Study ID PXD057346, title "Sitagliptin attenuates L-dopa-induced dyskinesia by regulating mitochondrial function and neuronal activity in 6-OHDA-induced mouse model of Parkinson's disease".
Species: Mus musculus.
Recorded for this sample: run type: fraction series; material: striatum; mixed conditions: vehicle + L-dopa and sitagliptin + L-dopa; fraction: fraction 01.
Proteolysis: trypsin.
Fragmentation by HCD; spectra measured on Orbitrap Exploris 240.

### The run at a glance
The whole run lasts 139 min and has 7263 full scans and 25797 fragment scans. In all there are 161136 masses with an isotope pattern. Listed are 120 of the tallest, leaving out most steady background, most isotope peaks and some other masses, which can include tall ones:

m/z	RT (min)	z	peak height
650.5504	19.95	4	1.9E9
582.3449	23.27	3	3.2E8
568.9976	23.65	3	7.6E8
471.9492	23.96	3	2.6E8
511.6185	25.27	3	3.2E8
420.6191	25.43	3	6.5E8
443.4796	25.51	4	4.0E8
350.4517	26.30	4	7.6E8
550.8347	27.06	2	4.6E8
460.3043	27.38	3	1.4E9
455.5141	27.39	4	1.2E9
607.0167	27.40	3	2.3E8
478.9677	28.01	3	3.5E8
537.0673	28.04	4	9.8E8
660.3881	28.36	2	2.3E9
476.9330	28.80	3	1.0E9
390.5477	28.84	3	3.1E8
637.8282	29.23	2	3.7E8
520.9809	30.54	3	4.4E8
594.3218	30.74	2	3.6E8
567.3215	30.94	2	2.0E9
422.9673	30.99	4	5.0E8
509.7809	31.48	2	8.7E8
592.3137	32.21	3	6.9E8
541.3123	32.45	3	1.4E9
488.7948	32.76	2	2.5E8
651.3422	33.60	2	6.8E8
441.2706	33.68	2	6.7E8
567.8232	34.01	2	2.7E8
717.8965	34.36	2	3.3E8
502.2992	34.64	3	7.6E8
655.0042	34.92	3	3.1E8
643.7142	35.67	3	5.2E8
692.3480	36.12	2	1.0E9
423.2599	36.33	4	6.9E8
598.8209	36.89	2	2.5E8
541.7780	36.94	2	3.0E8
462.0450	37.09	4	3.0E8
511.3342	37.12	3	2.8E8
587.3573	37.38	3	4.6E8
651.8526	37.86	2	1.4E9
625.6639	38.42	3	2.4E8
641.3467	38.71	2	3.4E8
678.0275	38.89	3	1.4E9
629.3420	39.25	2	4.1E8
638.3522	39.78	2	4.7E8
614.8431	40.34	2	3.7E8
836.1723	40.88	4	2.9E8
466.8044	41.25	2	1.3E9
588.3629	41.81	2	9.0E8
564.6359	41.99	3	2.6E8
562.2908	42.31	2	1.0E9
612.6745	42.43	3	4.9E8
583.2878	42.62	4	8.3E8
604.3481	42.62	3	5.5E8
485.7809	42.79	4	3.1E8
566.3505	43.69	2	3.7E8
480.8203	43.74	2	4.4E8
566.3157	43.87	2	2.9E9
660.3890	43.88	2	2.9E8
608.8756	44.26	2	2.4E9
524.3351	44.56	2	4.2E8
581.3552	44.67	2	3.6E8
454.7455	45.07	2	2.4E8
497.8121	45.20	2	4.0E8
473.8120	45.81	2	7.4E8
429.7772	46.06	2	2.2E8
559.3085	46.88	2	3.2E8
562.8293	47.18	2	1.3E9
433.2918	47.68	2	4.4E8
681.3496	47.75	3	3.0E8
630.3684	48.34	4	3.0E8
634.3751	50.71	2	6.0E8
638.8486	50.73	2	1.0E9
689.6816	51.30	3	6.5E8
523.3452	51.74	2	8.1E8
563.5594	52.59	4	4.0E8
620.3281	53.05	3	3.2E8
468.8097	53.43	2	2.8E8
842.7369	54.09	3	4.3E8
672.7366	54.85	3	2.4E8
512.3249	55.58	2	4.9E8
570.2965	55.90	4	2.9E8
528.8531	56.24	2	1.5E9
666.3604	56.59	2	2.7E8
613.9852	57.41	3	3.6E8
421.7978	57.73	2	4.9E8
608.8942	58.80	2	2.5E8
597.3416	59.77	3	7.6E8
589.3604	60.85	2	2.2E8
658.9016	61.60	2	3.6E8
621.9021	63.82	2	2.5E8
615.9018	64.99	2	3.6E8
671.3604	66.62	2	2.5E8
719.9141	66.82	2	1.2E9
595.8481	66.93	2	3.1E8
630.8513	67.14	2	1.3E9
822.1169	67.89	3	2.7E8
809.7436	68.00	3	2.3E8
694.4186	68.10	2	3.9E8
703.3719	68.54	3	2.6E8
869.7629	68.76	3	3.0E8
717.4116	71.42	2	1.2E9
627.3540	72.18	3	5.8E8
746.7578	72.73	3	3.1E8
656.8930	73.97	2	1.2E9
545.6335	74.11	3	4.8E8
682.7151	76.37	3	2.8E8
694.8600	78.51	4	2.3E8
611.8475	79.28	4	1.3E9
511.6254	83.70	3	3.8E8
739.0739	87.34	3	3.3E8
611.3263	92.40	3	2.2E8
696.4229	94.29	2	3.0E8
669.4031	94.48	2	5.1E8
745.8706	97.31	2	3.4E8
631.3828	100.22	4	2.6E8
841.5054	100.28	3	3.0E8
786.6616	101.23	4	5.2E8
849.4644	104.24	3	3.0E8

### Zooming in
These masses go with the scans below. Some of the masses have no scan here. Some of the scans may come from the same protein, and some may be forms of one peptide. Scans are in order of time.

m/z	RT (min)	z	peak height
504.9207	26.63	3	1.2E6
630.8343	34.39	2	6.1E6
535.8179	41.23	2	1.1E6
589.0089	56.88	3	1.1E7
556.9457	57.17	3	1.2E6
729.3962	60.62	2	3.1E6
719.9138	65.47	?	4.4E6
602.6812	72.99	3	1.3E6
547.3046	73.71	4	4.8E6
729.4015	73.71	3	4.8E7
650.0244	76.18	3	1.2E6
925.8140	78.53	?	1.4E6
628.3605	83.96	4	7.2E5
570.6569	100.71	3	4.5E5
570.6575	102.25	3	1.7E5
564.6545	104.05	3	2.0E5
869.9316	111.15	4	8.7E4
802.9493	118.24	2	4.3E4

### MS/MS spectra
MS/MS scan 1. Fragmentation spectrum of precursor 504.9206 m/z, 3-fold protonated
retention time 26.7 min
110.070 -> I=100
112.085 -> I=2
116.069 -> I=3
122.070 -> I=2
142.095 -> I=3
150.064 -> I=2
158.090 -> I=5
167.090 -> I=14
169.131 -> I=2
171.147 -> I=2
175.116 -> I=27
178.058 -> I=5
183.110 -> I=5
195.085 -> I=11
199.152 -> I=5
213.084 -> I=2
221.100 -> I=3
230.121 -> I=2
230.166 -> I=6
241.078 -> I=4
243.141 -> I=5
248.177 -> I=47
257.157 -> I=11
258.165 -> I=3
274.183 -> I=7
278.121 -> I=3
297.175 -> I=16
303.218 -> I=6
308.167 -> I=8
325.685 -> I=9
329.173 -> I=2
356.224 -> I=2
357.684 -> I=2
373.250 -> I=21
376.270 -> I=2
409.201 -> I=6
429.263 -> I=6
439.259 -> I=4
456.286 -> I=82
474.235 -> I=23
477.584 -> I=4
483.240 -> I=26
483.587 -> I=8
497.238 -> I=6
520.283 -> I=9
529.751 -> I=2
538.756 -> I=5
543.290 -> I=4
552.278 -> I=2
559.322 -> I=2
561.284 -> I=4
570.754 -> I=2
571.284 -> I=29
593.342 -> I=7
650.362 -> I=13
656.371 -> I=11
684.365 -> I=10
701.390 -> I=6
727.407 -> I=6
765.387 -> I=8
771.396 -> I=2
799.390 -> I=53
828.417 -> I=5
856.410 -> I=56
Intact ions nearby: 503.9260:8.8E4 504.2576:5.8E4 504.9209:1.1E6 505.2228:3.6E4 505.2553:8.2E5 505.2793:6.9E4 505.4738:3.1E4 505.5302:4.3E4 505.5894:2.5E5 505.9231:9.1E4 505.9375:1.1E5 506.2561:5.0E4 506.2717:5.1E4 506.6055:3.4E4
Identified fragments:
175.116 y1 +R
274.183 y2 +V
373.250 y3 +V
520.283 y4 +M[Oxidation]
329.173 y5++ +H
357.684 y6++ +G
571.284 b3 +[TMT6plex]-Q[Ammonia-loss]ET
684.365 b4 +L
799.390 b5 +D
856.410 b6 +G
497.238 b7++ +H
570.754 b8++ +M[Oxidation]
158.090 y1-NH3
257.157 y2-NH3
356.224 y3-NH3
456.286 y4-CH4SO
593.342 y5-CH4SO
297.175 y5-CH4SO++
650.362 y6-CH4SO
325.685 y6-CH4SO++
765.387 y7-CH4SO
543.290 a3
656.371 a4
771.396 a5
828.417 a6
483.587 prec-CH4SO+++
167.090 internal-GH-CO
195.085 internal-GH
110.070 H immonium
112.085 R-NH3 immonium
230.166 cleaved tag
Plausible peptides:
* [TMT6plex]-Q[Ammonia-loss]ETLDGHM[Oxidation]VVR | 0.70
Source protein: a variant or close relative of Neural cell adhesion molecule 1 (Ncam1, P13595), if the peptide is right

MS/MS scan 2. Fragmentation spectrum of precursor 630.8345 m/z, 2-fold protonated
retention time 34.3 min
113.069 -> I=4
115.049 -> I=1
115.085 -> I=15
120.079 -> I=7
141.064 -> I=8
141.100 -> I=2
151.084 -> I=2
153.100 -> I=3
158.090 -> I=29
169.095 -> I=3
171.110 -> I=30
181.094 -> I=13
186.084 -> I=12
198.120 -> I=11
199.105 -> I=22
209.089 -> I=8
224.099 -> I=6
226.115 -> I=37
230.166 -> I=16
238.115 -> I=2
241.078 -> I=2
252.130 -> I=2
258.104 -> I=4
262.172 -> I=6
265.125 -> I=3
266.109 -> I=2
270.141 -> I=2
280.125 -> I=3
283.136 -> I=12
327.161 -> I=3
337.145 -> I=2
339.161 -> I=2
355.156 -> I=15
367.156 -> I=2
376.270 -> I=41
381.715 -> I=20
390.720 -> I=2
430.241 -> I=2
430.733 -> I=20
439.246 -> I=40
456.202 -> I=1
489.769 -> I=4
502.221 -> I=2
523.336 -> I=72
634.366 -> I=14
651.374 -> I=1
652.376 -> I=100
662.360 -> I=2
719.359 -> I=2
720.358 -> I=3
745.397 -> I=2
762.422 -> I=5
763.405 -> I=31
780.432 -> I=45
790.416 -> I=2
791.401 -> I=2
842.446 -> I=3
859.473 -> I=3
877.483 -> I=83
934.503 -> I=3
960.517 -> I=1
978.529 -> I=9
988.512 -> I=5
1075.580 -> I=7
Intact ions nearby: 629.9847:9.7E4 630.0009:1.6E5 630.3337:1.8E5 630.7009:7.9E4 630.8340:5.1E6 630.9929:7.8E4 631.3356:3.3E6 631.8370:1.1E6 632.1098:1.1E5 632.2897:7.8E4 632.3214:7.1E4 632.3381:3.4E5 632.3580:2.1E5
Identified fragments:
376.270 y1 +K[TMT6plex]
523.336 y2 +F
652.376 y3 +E
780.432 y4 +Q
390.720 y4++
877.483 y5 +P
439.246 y5++
978.529 y6 +T
489.769 y6++
1075.580 y7 +P
186.084 b2 +NA
283.136 b3 +P
634.366 y3-H2O
762.422 y4-H2O
763.405 y4-NH3
381.715 y4-H2O++
859.473 y5-H2O
430.241 y5-H2O++
430.733 y5-NH3++
960.517 y6-H2O
265.125 b3-H2O
266.109 b3-NH3
367.156 b4-NH3
158.090 a2
141.100 internal-AP-CO
169.095 internal-AP
171.110 internal-PT-CO
181.094 internal-PT-H2O
198.120 internal-PQ-CO
199.105 internal-PT
226.115 internal-PQ
252.130 internal-APT-H2O
258.104 internal-QE
270.141 internal-APT
327.161 internal-TPQ
337.145 internal-PQE-H2O
355.156 internal-PQE
456.202 internal-TPQE
502.221 internal-PQEF
120.079 F immonium
230.166 cleaved tag
Plausible peptides:
* NAPTPQEFK[TMT6plex] | 0.99
Source protein: Neural cell adhesion molecule 1 (Ncam1, P13595)

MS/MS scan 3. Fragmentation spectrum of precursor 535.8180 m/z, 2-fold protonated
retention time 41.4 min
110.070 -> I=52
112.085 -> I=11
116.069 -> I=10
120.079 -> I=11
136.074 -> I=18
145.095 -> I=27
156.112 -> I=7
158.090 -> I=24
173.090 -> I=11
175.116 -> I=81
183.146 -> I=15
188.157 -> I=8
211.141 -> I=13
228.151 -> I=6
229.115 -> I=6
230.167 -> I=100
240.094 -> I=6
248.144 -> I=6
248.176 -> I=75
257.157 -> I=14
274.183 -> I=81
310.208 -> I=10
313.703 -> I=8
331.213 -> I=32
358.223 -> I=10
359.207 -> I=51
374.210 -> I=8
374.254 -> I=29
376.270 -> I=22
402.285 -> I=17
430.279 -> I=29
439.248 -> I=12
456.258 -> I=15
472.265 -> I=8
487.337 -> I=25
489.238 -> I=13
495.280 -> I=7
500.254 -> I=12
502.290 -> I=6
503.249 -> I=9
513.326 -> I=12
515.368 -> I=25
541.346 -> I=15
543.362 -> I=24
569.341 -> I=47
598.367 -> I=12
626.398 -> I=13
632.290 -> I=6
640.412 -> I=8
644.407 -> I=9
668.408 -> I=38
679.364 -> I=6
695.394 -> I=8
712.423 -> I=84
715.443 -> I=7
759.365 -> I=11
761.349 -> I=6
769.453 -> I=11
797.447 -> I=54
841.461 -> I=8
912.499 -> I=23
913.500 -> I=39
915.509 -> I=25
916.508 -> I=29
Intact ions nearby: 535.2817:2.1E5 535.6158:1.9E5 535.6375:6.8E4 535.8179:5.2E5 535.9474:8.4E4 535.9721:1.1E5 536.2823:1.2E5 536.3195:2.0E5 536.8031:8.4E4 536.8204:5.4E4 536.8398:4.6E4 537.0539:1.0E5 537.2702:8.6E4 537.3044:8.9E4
Identified fragments:
175.116 y1 +R
274.183 y2 +V
502.290 y4 +VE
712.423 y6 +PI
359.207 b1 +[TMT6plex]-E
456.258 b2 +P
569.341 b3 +I
668.408 b4 +V
797.447 b5 +E
158.090 y1-NH3
257.157 y2-NH3
695.394 y6-NH3
331.213 a1
541.346 a3
640.412 a4
769.453 a5
310.208 internal-PIV
439.248 internal-PIVE
112.085 R-NH3 immonium
230.167 cleaved tag
Plausible peptides:
* [TMT6plex]-EPIVEVR | 0.99
Source protein: Neural cell adhesion molecule 1 (Ncam1, P13595)

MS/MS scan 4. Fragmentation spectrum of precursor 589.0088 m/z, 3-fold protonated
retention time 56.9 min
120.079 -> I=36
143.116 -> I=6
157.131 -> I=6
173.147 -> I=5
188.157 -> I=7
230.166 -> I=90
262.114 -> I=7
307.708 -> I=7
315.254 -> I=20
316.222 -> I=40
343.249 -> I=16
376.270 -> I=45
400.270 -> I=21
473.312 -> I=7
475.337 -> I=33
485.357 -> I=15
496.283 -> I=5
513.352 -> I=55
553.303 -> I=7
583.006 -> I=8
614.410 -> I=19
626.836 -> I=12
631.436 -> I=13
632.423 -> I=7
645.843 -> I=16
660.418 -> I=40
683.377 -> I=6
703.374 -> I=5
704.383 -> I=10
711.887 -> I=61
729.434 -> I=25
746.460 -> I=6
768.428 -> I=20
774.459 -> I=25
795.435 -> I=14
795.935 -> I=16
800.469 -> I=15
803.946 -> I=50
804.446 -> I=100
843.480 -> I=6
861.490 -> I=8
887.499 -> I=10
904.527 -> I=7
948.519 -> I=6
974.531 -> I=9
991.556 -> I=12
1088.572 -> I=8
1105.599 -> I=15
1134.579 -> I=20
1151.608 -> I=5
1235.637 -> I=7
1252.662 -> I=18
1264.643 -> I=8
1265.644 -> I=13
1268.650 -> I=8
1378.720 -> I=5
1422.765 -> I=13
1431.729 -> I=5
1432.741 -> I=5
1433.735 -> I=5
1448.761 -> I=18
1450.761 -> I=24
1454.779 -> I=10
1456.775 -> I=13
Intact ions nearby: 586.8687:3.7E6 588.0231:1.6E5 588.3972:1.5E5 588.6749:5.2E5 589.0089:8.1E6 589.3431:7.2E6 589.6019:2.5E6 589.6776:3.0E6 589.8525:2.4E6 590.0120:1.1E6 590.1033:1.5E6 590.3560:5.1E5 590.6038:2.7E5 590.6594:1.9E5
Identified fragments:
376.270 y1 +K[TMT6plex]
475.337 y2 +V
631.436 y3 +R
316.222 y3++
746.460 y4 +D
904.527 y6 +SA
991.556 y7 +S
496.283 y7++
1105.599 y8 +N
553.303 y8++
1252.662 y9 +F
626.836 y9++
683.377 y10++ +L
1422.765 y11 +G
711.887 y11++
343.249 b1 +[TMT6plex]-I
400.270 b2 +G
513.352 b3 +L
660.418 b4 +F
774.459 b5 +N
861.490 b6 +S
948.519 b7 +S
1134.579 b9 +AD
645.843 b10++ +R
614.410 y3-NH3
307.708 y3-NH3++
729.434 y4-NH3
800.469 y5-NH3
887.499 y6-NH3
974.531 y7-NH3
1088.572 y8-NH3
1235.637 y9-NH3
703.374 y11-NH3++
843.480 b6-H2O
315.254 a1
485.357 a3
632.423 a4
583.006 prec-H2O+++
262.114 internal-FN
120.079 F immonium
230.166 cleaved tag
Plausible peptides:
* [TMT6plex]-IGLFNSSADRVK[TMT6plex] | 0.99
Source protein: Glycogen [starch] synthase, muscle (Gys1, Q9Z1E4)

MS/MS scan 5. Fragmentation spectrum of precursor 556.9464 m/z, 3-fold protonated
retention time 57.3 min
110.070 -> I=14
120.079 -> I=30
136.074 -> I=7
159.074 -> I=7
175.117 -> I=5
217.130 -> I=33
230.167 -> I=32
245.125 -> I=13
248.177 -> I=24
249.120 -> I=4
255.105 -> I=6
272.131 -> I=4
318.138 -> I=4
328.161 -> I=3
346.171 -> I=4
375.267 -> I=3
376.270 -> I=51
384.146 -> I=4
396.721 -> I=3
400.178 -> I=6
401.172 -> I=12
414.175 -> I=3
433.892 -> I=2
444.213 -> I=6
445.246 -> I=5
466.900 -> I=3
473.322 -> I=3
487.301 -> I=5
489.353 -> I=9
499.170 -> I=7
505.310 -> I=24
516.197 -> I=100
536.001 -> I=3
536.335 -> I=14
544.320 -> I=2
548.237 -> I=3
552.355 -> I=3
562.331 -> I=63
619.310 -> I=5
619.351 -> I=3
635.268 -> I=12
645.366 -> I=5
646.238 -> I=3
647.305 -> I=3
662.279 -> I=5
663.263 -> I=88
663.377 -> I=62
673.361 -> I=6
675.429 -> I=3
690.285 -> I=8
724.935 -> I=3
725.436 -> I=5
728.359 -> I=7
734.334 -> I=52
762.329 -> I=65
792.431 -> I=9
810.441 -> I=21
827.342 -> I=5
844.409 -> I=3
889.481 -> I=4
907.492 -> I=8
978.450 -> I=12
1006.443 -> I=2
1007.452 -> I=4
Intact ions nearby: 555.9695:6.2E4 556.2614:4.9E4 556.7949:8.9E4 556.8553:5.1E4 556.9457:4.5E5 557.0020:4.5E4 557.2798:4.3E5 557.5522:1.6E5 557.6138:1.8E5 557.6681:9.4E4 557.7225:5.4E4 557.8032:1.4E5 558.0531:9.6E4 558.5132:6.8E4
Identified fragments:
376.270 y1 +K[TMT6plex]
505.310 y2 +E
562.331 y3 +G
663.377 y4 +T
810.441 y5 +F
907.492 y6 +P
272.131 b2 +DR
401.172 b3 +E
516.197 b4 +D
663.263 b5 +F
762.329 b6 +V
1006.443 b8 +PF
487.301 y2-H2O
544.320 y3-H2O
645.366 y4-H2O
792.431 y5-H2O
396.721 y5-H2O++
889.481 y6-H2O
445.246 y6-H2O++
255.105 b2-NH3
384.146 b3-NH3
499.170 b4-NH3
646.238 b5-NH3
635.268 a5
734.334 a6
978.450 a8
159.074 internal-TG
217.130 internal-PF-CO
245.125 internal-PF
249.120 internal-FT
328.161 internal-PFT-H2O
346.171 internal-PFT
548.237 internal-REDF
120.079 F immonium
230.167 cleaved tag
Plausible peptides:
* DREDFVPFTGEK[TMT6plex] | 0.99
Source protein: Tropomodulin-2 (Tmod2, Q9JKK7)

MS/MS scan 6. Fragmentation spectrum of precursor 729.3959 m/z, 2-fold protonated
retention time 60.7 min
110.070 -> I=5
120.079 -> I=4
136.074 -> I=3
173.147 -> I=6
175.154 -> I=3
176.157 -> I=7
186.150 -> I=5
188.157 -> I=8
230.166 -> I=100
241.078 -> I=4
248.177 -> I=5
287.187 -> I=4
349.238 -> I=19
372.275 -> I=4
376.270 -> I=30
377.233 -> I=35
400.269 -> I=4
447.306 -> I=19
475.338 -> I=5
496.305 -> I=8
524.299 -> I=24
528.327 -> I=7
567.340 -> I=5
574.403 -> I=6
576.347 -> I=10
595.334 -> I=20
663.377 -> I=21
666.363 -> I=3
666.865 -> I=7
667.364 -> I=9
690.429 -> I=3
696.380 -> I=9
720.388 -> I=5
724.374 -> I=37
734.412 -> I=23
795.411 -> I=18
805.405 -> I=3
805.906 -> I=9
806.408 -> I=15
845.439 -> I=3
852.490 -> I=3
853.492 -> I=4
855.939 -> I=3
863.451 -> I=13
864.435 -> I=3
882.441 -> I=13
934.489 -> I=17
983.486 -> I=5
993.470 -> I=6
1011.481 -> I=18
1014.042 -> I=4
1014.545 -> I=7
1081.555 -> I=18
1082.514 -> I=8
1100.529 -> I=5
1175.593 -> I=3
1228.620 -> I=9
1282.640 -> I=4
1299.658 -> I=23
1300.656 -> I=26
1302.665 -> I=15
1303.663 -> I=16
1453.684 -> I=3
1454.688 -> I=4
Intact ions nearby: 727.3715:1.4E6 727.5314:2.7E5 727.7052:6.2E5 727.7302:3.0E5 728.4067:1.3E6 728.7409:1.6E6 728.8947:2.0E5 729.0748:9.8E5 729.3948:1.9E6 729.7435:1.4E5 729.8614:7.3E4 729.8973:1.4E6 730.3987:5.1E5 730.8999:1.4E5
Identified fragments:
376.270 y1 +K[TMT6plex]
447.306 y2 +A
576.347 y3 +E
663.377 y4 +S
734.412 y5 +A
863.451 y6 +E
934.489 y7 +A
1081.555 y8 +F
377.233 b1 +[TMT6plex]-F
524.299 b2 +F
595.334 b3 +A
724.374 b4 +E
795.411 b5 +A
882.441 b6 +S
1011.481 b7 +E
1082.514 b8 +A
845.439 y6-H2O
864.435 b6-H2O
993.470 b7-H2O
349.238 a1
496.305 a2
567.340 a3
696.380 a4
983.486 a7
720.388 prec-H2O++
120.079 F immonium
230.166 cleaved tag
Plausible peptides:
* [TMT6plex]-FFAEASEAK[TMT6plex] | 0.99
Source protein: Cotranscriptional regulator ARB2A (Arb2a, Q3TNH5)

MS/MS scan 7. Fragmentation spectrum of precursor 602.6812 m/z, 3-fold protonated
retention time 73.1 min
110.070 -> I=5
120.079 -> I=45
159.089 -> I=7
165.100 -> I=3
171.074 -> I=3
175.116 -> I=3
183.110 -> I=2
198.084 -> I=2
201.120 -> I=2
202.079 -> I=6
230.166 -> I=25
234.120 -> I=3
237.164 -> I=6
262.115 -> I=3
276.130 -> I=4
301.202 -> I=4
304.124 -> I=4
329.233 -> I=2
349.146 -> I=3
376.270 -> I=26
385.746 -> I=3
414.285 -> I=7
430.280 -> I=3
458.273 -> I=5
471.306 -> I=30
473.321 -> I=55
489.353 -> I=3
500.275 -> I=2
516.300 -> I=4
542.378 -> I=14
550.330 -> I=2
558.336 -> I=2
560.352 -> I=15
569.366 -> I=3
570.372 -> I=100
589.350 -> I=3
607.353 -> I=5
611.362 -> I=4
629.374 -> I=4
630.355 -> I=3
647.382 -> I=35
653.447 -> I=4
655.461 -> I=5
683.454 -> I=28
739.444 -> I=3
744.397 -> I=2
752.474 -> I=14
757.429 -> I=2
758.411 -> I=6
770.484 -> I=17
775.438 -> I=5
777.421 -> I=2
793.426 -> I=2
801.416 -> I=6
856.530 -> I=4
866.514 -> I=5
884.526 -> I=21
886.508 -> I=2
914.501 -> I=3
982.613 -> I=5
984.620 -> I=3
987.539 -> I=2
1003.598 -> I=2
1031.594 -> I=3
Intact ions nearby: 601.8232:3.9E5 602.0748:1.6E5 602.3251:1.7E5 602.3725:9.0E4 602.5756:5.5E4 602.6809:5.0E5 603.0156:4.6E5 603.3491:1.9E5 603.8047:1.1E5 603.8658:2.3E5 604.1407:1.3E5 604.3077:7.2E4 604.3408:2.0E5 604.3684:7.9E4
Identified fragments:
376.270 y1 +K[TMT6plex]
473.321 y2 +P
237.164 y2++
560.352 y3 +S
647.382 y4 +S
775.438 y5 +Q
301.202 b1 +[TMT6plex]-A
414.285 b2 +L
471.306 b3 +G
570.372 b4 +V
683.454 b5 +I
770.484 b6 +S
884.526 b7 +N
1031.594 b8 +F
629.374 y4-H2O
630.355 y4-NH3
757.429 y5-H2O
758.411 y5-NH3
752.474 b6-H2O
866.514 b7-H2O
542.378 a4
655.461 a5
856.530 a7
1003.598 a8
183.110 internal-IS-H2O
201.120 internal-IS
202.079 internal-SN
234.120 internal-NF-CO
262.115 internal-NF
276.130 internal-FQ
349.146 internal-SNF
120.079 F immonium
230.166 cleaved tag
Plausible peptides:
* [TMT6plex]-ALGVISNFQSSPK[TMT6plex] | 0.99
Source protein: Transmembrane and coiled-coil domains protein 1 (Tmcc1, Q69ZZ6)

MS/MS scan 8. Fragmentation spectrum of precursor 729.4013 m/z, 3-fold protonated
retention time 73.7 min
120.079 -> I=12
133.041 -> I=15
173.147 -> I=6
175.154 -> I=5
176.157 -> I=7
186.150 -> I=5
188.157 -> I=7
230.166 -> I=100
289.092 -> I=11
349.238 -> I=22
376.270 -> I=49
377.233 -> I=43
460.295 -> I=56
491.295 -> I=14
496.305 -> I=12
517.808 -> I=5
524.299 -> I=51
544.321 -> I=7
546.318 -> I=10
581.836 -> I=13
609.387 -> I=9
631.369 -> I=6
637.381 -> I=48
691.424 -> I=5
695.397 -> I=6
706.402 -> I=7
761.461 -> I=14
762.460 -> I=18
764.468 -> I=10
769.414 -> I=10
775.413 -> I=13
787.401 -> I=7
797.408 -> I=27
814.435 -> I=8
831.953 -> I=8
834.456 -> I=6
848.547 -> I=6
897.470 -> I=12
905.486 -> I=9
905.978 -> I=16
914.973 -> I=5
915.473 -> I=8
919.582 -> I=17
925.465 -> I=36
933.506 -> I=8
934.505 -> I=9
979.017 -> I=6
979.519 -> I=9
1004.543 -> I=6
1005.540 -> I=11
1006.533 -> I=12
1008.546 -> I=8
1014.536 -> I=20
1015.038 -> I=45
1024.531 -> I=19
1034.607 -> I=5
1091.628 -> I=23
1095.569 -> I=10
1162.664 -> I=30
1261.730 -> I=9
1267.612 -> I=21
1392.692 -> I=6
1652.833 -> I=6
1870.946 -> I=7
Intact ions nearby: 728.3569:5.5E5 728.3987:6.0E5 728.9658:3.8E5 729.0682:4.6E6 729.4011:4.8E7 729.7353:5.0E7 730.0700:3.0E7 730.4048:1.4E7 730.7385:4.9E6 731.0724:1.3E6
Identified fragments:
376.270 y1 +K[TMT6plex]
491.295 y2 +D
848.547 y3 +K[TMT6plex]
919.582 y4 +A
460.295 y4++
1034.607 y5 +D
517.808 y5++
1091.628 y6 +G
546.318 y6++
1162.664 y7 +A
581.836 y7++
1261.730 y8 +V
631.369 y8++
695.397 y9++ +Q
775.413 y10++ +C[Carbamidomethyl]
831.953 y11++ +L
905.486 y12++ +F
377.233 b1 +[TMT6plex]-F
524.299 b2 +F
637.381 b3 +L
797.408 b4 +C[Carbamidomethyl]
925.465 b5 +Q
1024.531 b6 +V
1095.569 b7 +A
1267.612 b9 +GD
349.238 a1
496.305 a2
609.387 a3
769.414 a4
897.470 a5
289.092 internal-C[Carbamidomethyl]Q
544.321 internal-DAK[TMT6plex]
120.079 F immonium
133.041 C(cam) immonium
230.166 cleaved tag
Plausible peptides:
* [TMT6plex]-FFLC[Carbamidomethyl]QVAGDAK[TMT6plex]DK[TMT6plex] | 0.99
Source protein: Neural cell adhesion molecule 1 (Ncam1, P13595)

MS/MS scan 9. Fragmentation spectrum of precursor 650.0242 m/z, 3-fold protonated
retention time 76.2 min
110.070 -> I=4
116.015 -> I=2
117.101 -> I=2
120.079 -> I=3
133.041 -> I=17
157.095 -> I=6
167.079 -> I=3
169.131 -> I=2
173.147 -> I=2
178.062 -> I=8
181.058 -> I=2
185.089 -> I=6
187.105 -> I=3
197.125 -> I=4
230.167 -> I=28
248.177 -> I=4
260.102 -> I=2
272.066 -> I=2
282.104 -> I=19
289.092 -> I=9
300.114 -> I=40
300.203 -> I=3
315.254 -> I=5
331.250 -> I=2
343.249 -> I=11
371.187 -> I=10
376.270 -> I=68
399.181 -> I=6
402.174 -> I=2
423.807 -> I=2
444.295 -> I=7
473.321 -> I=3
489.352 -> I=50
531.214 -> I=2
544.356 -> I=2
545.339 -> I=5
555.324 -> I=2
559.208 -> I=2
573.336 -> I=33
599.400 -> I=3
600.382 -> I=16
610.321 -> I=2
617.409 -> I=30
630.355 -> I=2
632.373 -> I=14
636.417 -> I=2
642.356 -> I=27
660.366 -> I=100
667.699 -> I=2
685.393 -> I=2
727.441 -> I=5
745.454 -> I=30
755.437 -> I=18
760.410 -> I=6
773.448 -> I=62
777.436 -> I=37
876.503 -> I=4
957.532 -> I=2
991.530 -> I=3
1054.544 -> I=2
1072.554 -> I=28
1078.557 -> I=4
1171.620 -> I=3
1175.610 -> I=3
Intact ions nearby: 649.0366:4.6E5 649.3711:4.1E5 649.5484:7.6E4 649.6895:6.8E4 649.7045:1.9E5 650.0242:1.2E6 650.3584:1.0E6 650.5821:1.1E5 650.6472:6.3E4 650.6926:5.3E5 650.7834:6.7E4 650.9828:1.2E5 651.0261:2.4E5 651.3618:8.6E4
Identified fragments:
376.270 y1 +K[TMT6plex]
489.352 y2 +L
617.409 y3 +Q
777.436 y4 +C[Carbamidomethyl]
876.503 y5 +V
991.530 y6 +D
1078.557 y7 +S
1175.610 y8 +P
343.249 b1 +[TMT6plex]-L
444.295 b2 +T
573.336 b3 +E
660.366 b4 +S
773.448 b5 +I
957.532 b7 +PS
1072.554 b8 +D
1171.620 b9 +V
599.400 y3-H2O
600.382 y3-NH3
760.410 y4-NH3
555.324 b3-H2O
642.356 b4-H2O
755.437 b5-H2O
1054.544 b8-H2O
315.254 a1
545.339 a3
632.373 a4
745.454 a5
157.095 internal-PS-CO
167.079 internal-PS-H2O
185.089 internal-PS
260.102 internal-VC[Carbamidomethyl]
282.104 internal-PSD-H2O
289.092 internal-C[Carbamidomethyl]Q
300.114 internal-PSD
399.181 internal-PSDV
402.174 internal-C[Carbamidomethyl]QL
559.208 internal-PSDVC[Carbamidomethyl]
133.041 C(cam) immonium
230.167 cleaved tag
Plausible peptides:
* [TMT6plex]-LTESIPSDVC[Carbamidomethyl]QLK[TMT6plex] | 0.99
Source protein: Ectopic P granules protein 5 homolog (Epg5, Q80TA9)

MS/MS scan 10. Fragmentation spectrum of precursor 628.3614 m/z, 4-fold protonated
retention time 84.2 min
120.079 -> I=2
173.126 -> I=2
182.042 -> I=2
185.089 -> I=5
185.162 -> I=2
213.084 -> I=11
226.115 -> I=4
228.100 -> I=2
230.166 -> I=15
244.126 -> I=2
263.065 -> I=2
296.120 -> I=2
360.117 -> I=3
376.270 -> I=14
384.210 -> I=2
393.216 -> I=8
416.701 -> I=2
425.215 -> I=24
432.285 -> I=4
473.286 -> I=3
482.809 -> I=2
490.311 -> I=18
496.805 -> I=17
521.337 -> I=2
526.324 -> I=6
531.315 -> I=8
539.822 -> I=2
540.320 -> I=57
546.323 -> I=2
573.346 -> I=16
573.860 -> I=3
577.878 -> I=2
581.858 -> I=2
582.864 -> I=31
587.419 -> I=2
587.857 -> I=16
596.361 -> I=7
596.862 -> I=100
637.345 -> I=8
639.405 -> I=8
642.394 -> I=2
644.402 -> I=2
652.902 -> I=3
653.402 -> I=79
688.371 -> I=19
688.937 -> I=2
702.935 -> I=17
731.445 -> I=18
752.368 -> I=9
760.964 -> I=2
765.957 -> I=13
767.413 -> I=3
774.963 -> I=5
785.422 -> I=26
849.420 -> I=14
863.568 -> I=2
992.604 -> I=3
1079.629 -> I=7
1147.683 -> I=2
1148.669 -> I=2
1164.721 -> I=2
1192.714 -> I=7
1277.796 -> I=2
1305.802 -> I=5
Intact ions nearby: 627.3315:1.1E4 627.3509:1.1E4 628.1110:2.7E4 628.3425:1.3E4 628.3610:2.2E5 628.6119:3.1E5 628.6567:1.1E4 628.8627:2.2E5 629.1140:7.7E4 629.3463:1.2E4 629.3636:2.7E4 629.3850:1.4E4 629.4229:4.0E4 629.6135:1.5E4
Identified fragments:
376.270 y1 +K[TMT6plex]
490.311 y2 +N
637.345 y3 +M[Oxidation]
752.368 y4 +D
849.420 y5 +P
425.215 y5++
587.419 b1 +[TMT6plex]-K[TMT6plex]
863.568 b3 +LY
432.285 b3++
992.604 b4 +E
496.805 b4++
1079.629 b5 +S
540.320 b5++
1192.714 b6 +L
596.862 b6++
1305.802 b7 +L
653.402 b7++
702.935 b8++ +V
731.445 b9++ +G
774.963 b10++ +S
473.286 y2-NH3
573.346 y3-CH4SO
688.371 y4-CH4SO
785.422 y5-CH4SO
393.216 y5-CH4SO++
416.701 y5-NH3++
531.315 b5-H2O++
587.857 b6-H2O++
644.402 b7-H2O++
765.957 b10-H2O++
1164.721 a6
1277.796 a7
185.089 internal-PD-CO
213.084 internal-PD
226.115 internal-VGS-H2O
244.126 internal-VGS
263.065 internal-DM[Oxidation]
360.117 internal-PDM[Oxidation]
230.166 cleaved tag
Plausible peptides:
* [TMT6plex]-K[TMT6plex]LYESLLVGSLPDM[Oxidation]NK[TMT6plex] | 0.99
Source protein: Glycogen [starch] synthase, muscle (Gys1, Q9Z1E4)

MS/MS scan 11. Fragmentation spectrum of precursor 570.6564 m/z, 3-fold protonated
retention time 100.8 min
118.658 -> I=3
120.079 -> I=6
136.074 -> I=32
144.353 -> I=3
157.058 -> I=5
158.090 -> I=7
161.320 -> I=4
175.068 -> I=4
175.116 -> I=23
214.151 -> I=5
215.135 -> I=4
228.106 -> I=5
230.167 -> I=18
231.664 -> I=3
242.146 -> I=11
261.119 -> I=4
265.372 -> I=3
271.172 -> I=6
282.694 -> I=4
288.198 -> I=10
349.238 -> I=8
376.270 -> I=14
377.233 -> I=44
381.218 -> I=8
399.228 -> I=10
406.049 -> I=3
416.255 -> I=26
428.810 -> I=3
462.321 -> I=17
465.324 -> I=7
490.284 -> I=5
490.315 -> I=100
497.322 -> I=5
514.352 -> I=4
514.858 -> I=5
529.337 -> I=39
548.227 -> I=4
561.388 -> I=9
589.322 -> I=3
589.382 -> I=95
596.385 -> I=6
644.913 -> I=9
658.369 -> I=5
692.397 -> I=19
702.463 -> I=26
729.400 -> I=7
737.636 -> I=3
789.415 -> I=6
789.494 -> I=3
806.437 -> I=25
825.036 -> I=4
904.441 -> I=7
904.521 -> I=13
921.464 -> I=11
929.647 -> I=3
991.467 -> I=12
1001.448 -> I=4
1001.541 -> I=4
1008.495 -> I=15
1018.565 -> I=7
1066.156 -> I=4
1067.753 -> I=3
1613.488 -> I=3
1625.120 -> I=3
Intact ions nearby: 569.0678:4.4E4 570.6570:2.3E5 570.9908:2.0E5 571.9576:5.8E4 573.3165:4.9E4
Identified fragments:
175.116 y1 +R
288.198 y2 +I
416.255 y3 +Q
529.337 y4 +L
692.397 y5 +Y
806.437 y6 +N
921.464 y7 +N[Deamidated]
1008.495 y8 +S
377.233 b1 +[TMT6plex]-F
490.315 b2 +I
589.382 b3 +V
702.463 b4 +L
789.494 b5 +S
904.521 b6 +N[Deamidated]
1018.565 b7 +N
158.090 y1-NH3
271.172 y2-NH3
399.228 y3-NH3
789.415 y6-NH3
904.441 y7-NH3
991.467 y8-NH3
1001.541 b7-NH3
349.238 a1
462.321 a2
561.388 a3
214.151 internal-LQ-CO
242.146 internal-LQ
120.079 F immonium
136.074 Y immonium
230.167 cleaved tag
Plausible peptides:
* [TMT6plex]-FIVLSN[Deamidated]NYLQIR | 0.99
Source protein: Neural cell adhesion molecule 1 (Ncam1, P13595)

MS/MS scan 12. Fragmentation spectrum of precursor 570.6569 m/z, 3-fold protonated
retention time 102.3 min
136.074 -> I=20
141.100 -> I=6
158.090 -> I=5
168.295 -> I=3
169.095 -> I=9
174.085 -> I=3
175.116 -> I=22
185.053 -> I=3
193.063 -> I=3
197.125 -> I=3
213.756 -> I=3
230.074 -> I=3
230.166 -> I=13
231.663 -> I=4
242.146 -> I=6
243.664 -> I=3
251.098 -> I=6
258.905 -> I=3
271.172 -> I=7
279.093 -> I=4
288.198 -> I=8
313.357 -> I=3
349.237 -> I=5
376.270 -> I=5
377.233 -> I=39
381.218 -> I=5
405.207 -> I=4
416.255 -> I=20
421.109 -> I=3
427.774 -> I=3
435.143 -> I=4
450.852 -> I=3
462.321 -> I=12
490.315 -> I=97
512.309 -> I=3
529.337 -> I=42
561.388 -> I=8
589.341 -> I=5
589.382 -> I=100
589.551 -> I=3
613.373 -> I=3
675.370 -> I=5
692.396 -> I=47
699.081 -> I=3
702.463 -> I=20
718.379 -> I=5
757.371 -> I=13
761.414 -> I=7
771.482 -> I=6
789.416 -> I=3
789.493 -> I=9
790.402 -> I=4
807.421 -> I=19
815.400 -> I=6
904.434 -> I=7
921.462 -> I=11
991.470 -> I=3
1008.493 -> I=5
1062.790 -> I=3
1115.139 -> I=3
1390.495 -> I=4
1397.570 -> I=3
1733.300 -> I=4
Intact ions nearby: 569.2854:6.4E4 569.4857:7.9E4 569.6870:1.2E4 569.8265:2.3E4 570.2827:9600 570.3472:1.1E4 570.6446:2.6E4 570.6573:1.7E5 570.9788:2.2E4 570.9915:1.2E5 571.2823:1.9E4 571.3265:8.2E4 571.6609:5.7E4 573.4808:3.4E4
Same precursor as scan 11. A modification may sit on another residue here, which would move the fragments between the two sites. Recurring here: scan 11's b5, y1, y2, y3, y4, y5, y7 and y8.
Identified fragments:
175.116 y1 +R
288.198 y2 +I
416.255 y3 +Q
529.337 y4 +L
692.396 y5 +Y
807.421 y6 +N[Deamidated]
921.462 y7 +N
1008.493 y8 +S
377.233 b1 +[TMT6plex]-F
490.315 b2 +I
589.382 b3 +V
702.463 b4 +L
789.493 b5 +S
158.090 y1-NH3
271.172 y2-NH3
512.309 y4-NH3
675.370 y5-NH3
790.402 y6-NH3
904.434 y7-NH3
991.470 y8-NH3
771.482 b5-H2O
349.237 a1
462.321 a2
561.388 a3
230.074 internal-NN[Deamidated]
242.146 internal-LQ
251.098 internal-N[Deamidated]Y-CO
279.093 internal-N[Deamidated]Y
405.207 internal-YLQ
136.074 Y immonium
230.166 cleaved tag
Plausible peptides:
* [TMT6plex]-FIVLSNN[Deamidated]YLQIR | 0.99
Source protein: Neural cell adhesion molecule 1 (Ncam1, P13595)

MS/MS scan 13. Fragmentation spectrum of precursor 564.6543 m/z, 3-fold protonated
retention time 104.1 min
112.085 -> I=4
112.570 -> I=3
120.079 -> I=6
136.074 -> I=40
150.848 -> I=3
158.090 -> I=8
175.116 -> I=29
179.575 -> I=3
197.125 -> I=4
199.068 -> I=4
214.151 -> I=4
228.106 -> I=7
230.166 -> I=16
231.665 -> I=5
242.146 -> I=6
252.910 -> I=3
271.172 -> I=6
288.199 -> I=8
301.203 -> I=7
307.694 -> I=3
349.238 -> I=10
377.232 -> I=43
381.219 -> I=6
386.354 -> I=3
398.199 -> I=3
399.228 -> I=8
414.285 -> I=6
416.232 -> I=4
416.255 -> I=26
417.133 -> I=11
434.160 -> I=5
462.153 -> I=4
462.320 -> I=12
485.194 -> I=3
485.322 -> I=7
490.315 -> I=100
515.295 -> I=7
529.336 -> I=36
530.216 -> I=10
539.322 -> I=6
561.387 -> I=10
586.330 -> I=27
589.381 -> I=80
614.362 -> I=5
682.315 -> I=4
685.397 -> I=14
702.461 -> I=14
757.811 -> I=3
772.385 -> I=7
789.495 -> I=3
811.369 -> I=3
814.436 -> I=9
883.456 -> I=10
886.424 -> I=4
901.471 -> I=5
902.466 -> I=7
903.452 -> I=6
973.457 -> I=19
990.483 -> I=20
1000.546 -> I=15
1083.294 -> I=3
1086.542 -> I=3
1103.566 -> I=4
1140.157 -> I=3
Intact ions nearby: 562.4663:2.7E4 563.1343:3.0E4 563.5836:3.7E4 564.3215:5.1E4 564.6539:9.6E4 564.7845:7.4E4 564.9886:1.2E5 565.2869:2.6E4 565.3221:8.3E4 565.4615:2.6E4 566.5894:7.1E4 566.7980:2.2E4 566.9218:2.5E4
Compared with scan 11, the neutral mass is about 18.01 Da lighter. The peaks in common include that scan's b2, b3, b4, b5, y1, y2, y3 and y4. Moved by the same mass: scan 11's b7 to 1000.546, y7 to 903.452, y8 to 990.483.
Identified fragments:
175.116 y1 +R
288.199 y2 +I
416.255 y3 +Q
529.336 y4 +L
903.452 y7 +NN[Ammonia-loss]Y
990.483 y8 +S
1103.566 y9 +L
377.232 b1 +[TMT6plex]-F
490.315 b2 +I
589.381 b3 +V
702.461 b4 +L
789.495 b5 +S
1000.546 b7 +NN[Ammonia-loss]
158.090 y1-NH3
271.172 y2-NH3
399.228 y3-NH3
772.385 y6-NH3
886.424 y7-NH3
973.457 y8-NH3
1086.542 y9-NH3
349.238 a1
462.320 a2
561.387 a3
214.151 internal-LQ-CO
242.146 internal-LQ
462.153 internal-SNN[Ammonia-loss]Y
112.085 R-NH3 immonium
120.079 F immonium
136.074 Y immonium
230.166 cleaved tag
Plausible peptides:
* [TMT6plex]-FIVLSNN[Ammonia-loss]YLQIR | 0.70
Source protein: Neural cell adhesion molecule 1 (Ncam1, P13595), if the peptide is right

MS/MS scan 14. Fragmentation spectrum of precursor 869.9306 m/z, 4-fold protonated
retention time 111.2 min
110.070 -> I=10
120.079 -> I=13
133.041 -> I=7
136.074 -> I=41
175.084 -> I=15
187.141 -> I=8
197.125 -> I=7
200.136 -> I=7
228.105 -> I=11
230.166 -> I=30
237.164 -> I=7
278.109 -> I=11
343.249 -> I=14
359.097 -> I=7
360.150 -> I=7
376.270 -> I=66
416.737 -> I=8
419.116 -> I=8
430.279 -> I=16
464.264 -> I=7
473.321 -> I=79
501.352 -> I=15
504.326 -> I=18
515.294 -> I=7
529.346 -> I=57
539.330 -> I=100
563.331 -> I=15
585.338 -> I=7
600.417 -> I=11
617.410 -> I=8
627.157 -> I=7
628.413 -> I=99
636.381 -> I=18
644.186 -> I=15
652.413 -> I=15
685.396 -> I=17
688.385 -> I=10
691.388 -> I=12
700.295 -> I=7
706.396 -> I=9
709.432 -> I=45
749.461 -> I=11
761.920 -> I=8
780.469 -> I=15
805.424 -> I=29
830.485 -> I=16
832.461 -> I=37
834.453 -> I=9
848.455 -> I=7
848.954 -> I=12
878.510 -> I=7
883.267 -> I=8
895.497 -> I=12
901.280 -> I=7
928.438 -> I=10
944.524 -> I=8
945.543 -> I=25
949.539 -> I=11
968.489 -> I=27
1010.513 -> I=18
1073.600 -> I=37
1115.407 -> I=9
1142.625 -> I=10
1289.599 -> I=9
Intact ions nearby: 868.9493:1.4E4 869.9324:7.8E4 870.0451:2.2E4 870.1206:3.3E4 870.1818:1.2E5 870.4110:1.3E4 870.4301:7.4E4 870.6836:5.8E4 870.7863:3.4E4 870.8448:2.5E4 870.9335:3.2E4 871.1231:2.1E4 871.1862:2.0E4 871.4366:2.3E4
Identified fragments:
376.270 y1 +K[TMT6plex]
539.330 y2 +Y
652.413 y3 +I
709.432 y4 +G
780.469 y5 +A
895.497 y6 +D
1010.513 y7 +D
343.249 b1 +[TMT6plex]-I
430.279 b2 +S
529.346 b3 +V
628.413 b4 +V
830.485 b5 +W[Oxidation]
944.524 b6 +N
1289.599 b9 +DDD
501.352 a3
600.417 a4
278.109 internal-YN
136.074 Y immonium
230.166 cleaved tag
Plausible peptides:
* [TMT6plex]-ISVVW[Oxidation]NDDDSSTLTIYNANIDDAGIYK[TMT6plex] | 0.90
Source protein: Neural cell adhesion molecule 1 (Ncam1, P13595)

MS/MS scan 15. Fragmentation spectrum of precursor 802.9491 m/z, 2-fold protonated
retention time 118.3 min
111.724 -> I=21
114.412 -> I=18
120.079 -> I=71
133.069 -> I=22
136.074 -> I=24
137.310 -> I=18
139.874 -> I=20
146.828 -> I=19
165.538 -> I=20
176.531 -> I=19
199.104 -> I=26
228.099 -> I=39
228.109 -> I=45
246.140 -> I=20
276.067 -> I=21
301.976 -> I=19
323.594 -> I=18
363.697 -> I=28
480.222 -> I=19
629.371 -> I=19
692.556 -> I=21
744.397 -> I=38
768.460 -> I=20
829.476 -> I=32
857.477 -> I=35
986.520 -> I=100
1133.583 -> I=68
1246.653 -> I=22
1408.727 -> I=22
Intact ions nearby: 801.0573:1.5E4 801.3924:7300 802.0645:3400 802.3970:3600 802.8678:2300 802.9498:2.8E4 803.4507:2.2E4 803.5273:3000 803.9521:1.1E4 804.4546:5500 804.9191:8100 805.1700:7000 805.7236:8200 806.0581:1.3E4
Identified fragments:
246.140 y2 +VQ
744.397 b5
857.477 b6 +L
986.520 b7 +E
1133.583 b8 +F
120.079 F immonium
Plausible peptides:
* [TMT6plex]-IGQESLEFILVQ | 0.80
Source protein: Neural cell adhesion molecule 1 (Ncam1, P13595), if the peptide is right

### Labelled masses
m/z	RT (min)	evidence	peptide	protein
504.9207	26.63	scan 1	[TMT6plex]-Q[Ammonia-loss]ETLDGHM[Oxidation]VVR (uncertain)	a variant or close relative of Ncam1, if the peptide is right
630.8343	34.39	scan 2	NAPTPQEFK[TMT6plex]	Ncam1
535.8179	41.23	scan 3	[TMT6plex]-EPIVEVR	Ncam1
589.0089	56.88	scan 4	[TMT6plex]-IGLFNSSADRVK[TMT6plex]	Gys1
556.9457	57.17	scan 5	DREDFVPFTGEK[TMT6plex]	Tmod2
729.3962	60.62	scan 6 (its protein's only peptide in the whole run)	[TMT6plex]-FFAEASEAK[TMT6plex]	Arb2a (rests on one peptide)
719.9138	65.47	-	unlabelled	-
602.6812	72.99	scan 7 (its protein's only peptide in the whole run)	[TMT6plex]-ALGVISNFQSSPK[TMT6plex]	Tmcc1 (rests on one peptide)
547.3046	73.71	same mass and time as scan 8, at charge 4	[TMT6plex]-FFLC[Carbamidomethyl]QVAGDAK[TMT6plex]DK[TMT6plex]	Ncam1
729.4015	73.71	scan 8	[TMT6plex]-FFLC[Carbamidomethyl]QVAGDAK[TMT6plex]DK[TMT6plex]	Ncam1
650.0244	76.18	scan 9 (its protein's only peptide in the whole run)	[TMT6plex]-LTESIPSDVC[Carbamidomethyl]QLK[TMT6plex]	Epg5 (rests on one peptide)
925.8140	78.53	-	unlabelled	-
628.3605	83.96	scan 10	[TMT6plex]-K[TMT6plex]LYESLLVGSLPDM[Oxidation]NK[TMT6plex]	Gys1
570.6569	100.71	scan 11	[TMT6plex]-FIVLSN[Deamidated]NYLQIR	Ncam1
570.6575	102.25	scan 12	[TMT6plex]-FIVLSNN[Deamidated]YLQIR	Ncam1
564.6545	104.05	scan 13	[TMT6plex]-FIVLSNN[Ammonia-loss]YLQIR (uncertain)	Ncam1, if the peptide is right
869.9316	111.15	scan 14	[TMT6plex]-ISVVW[Oxidation]NDDDSSTLTIYNANIDDAGIYK[TMT6plex]	Ncam1
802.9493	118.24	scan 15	[TMT6plex]-IGQESLEFILVQ (uncertain)	Ncam1, if the peptide is right

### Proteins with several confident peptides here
- Scans 2, 3, 8, 11, 12 and 14: 5 peptides of Neural cell adhesion molecule 1 (Ncam1, P13595). These scans cover residues 38-50, 69-95, 122-130, 166-177 and 776-782 of its 1115 residues. Scans 1, 13 and 15 may belong here too.
- Scans 4 and 10: 2 peptides of Glycogen [starch] synthase, muscle (Gys1, Q9Z1E4). These scans cover residues 403-418 and 463-474 of its 738 residues.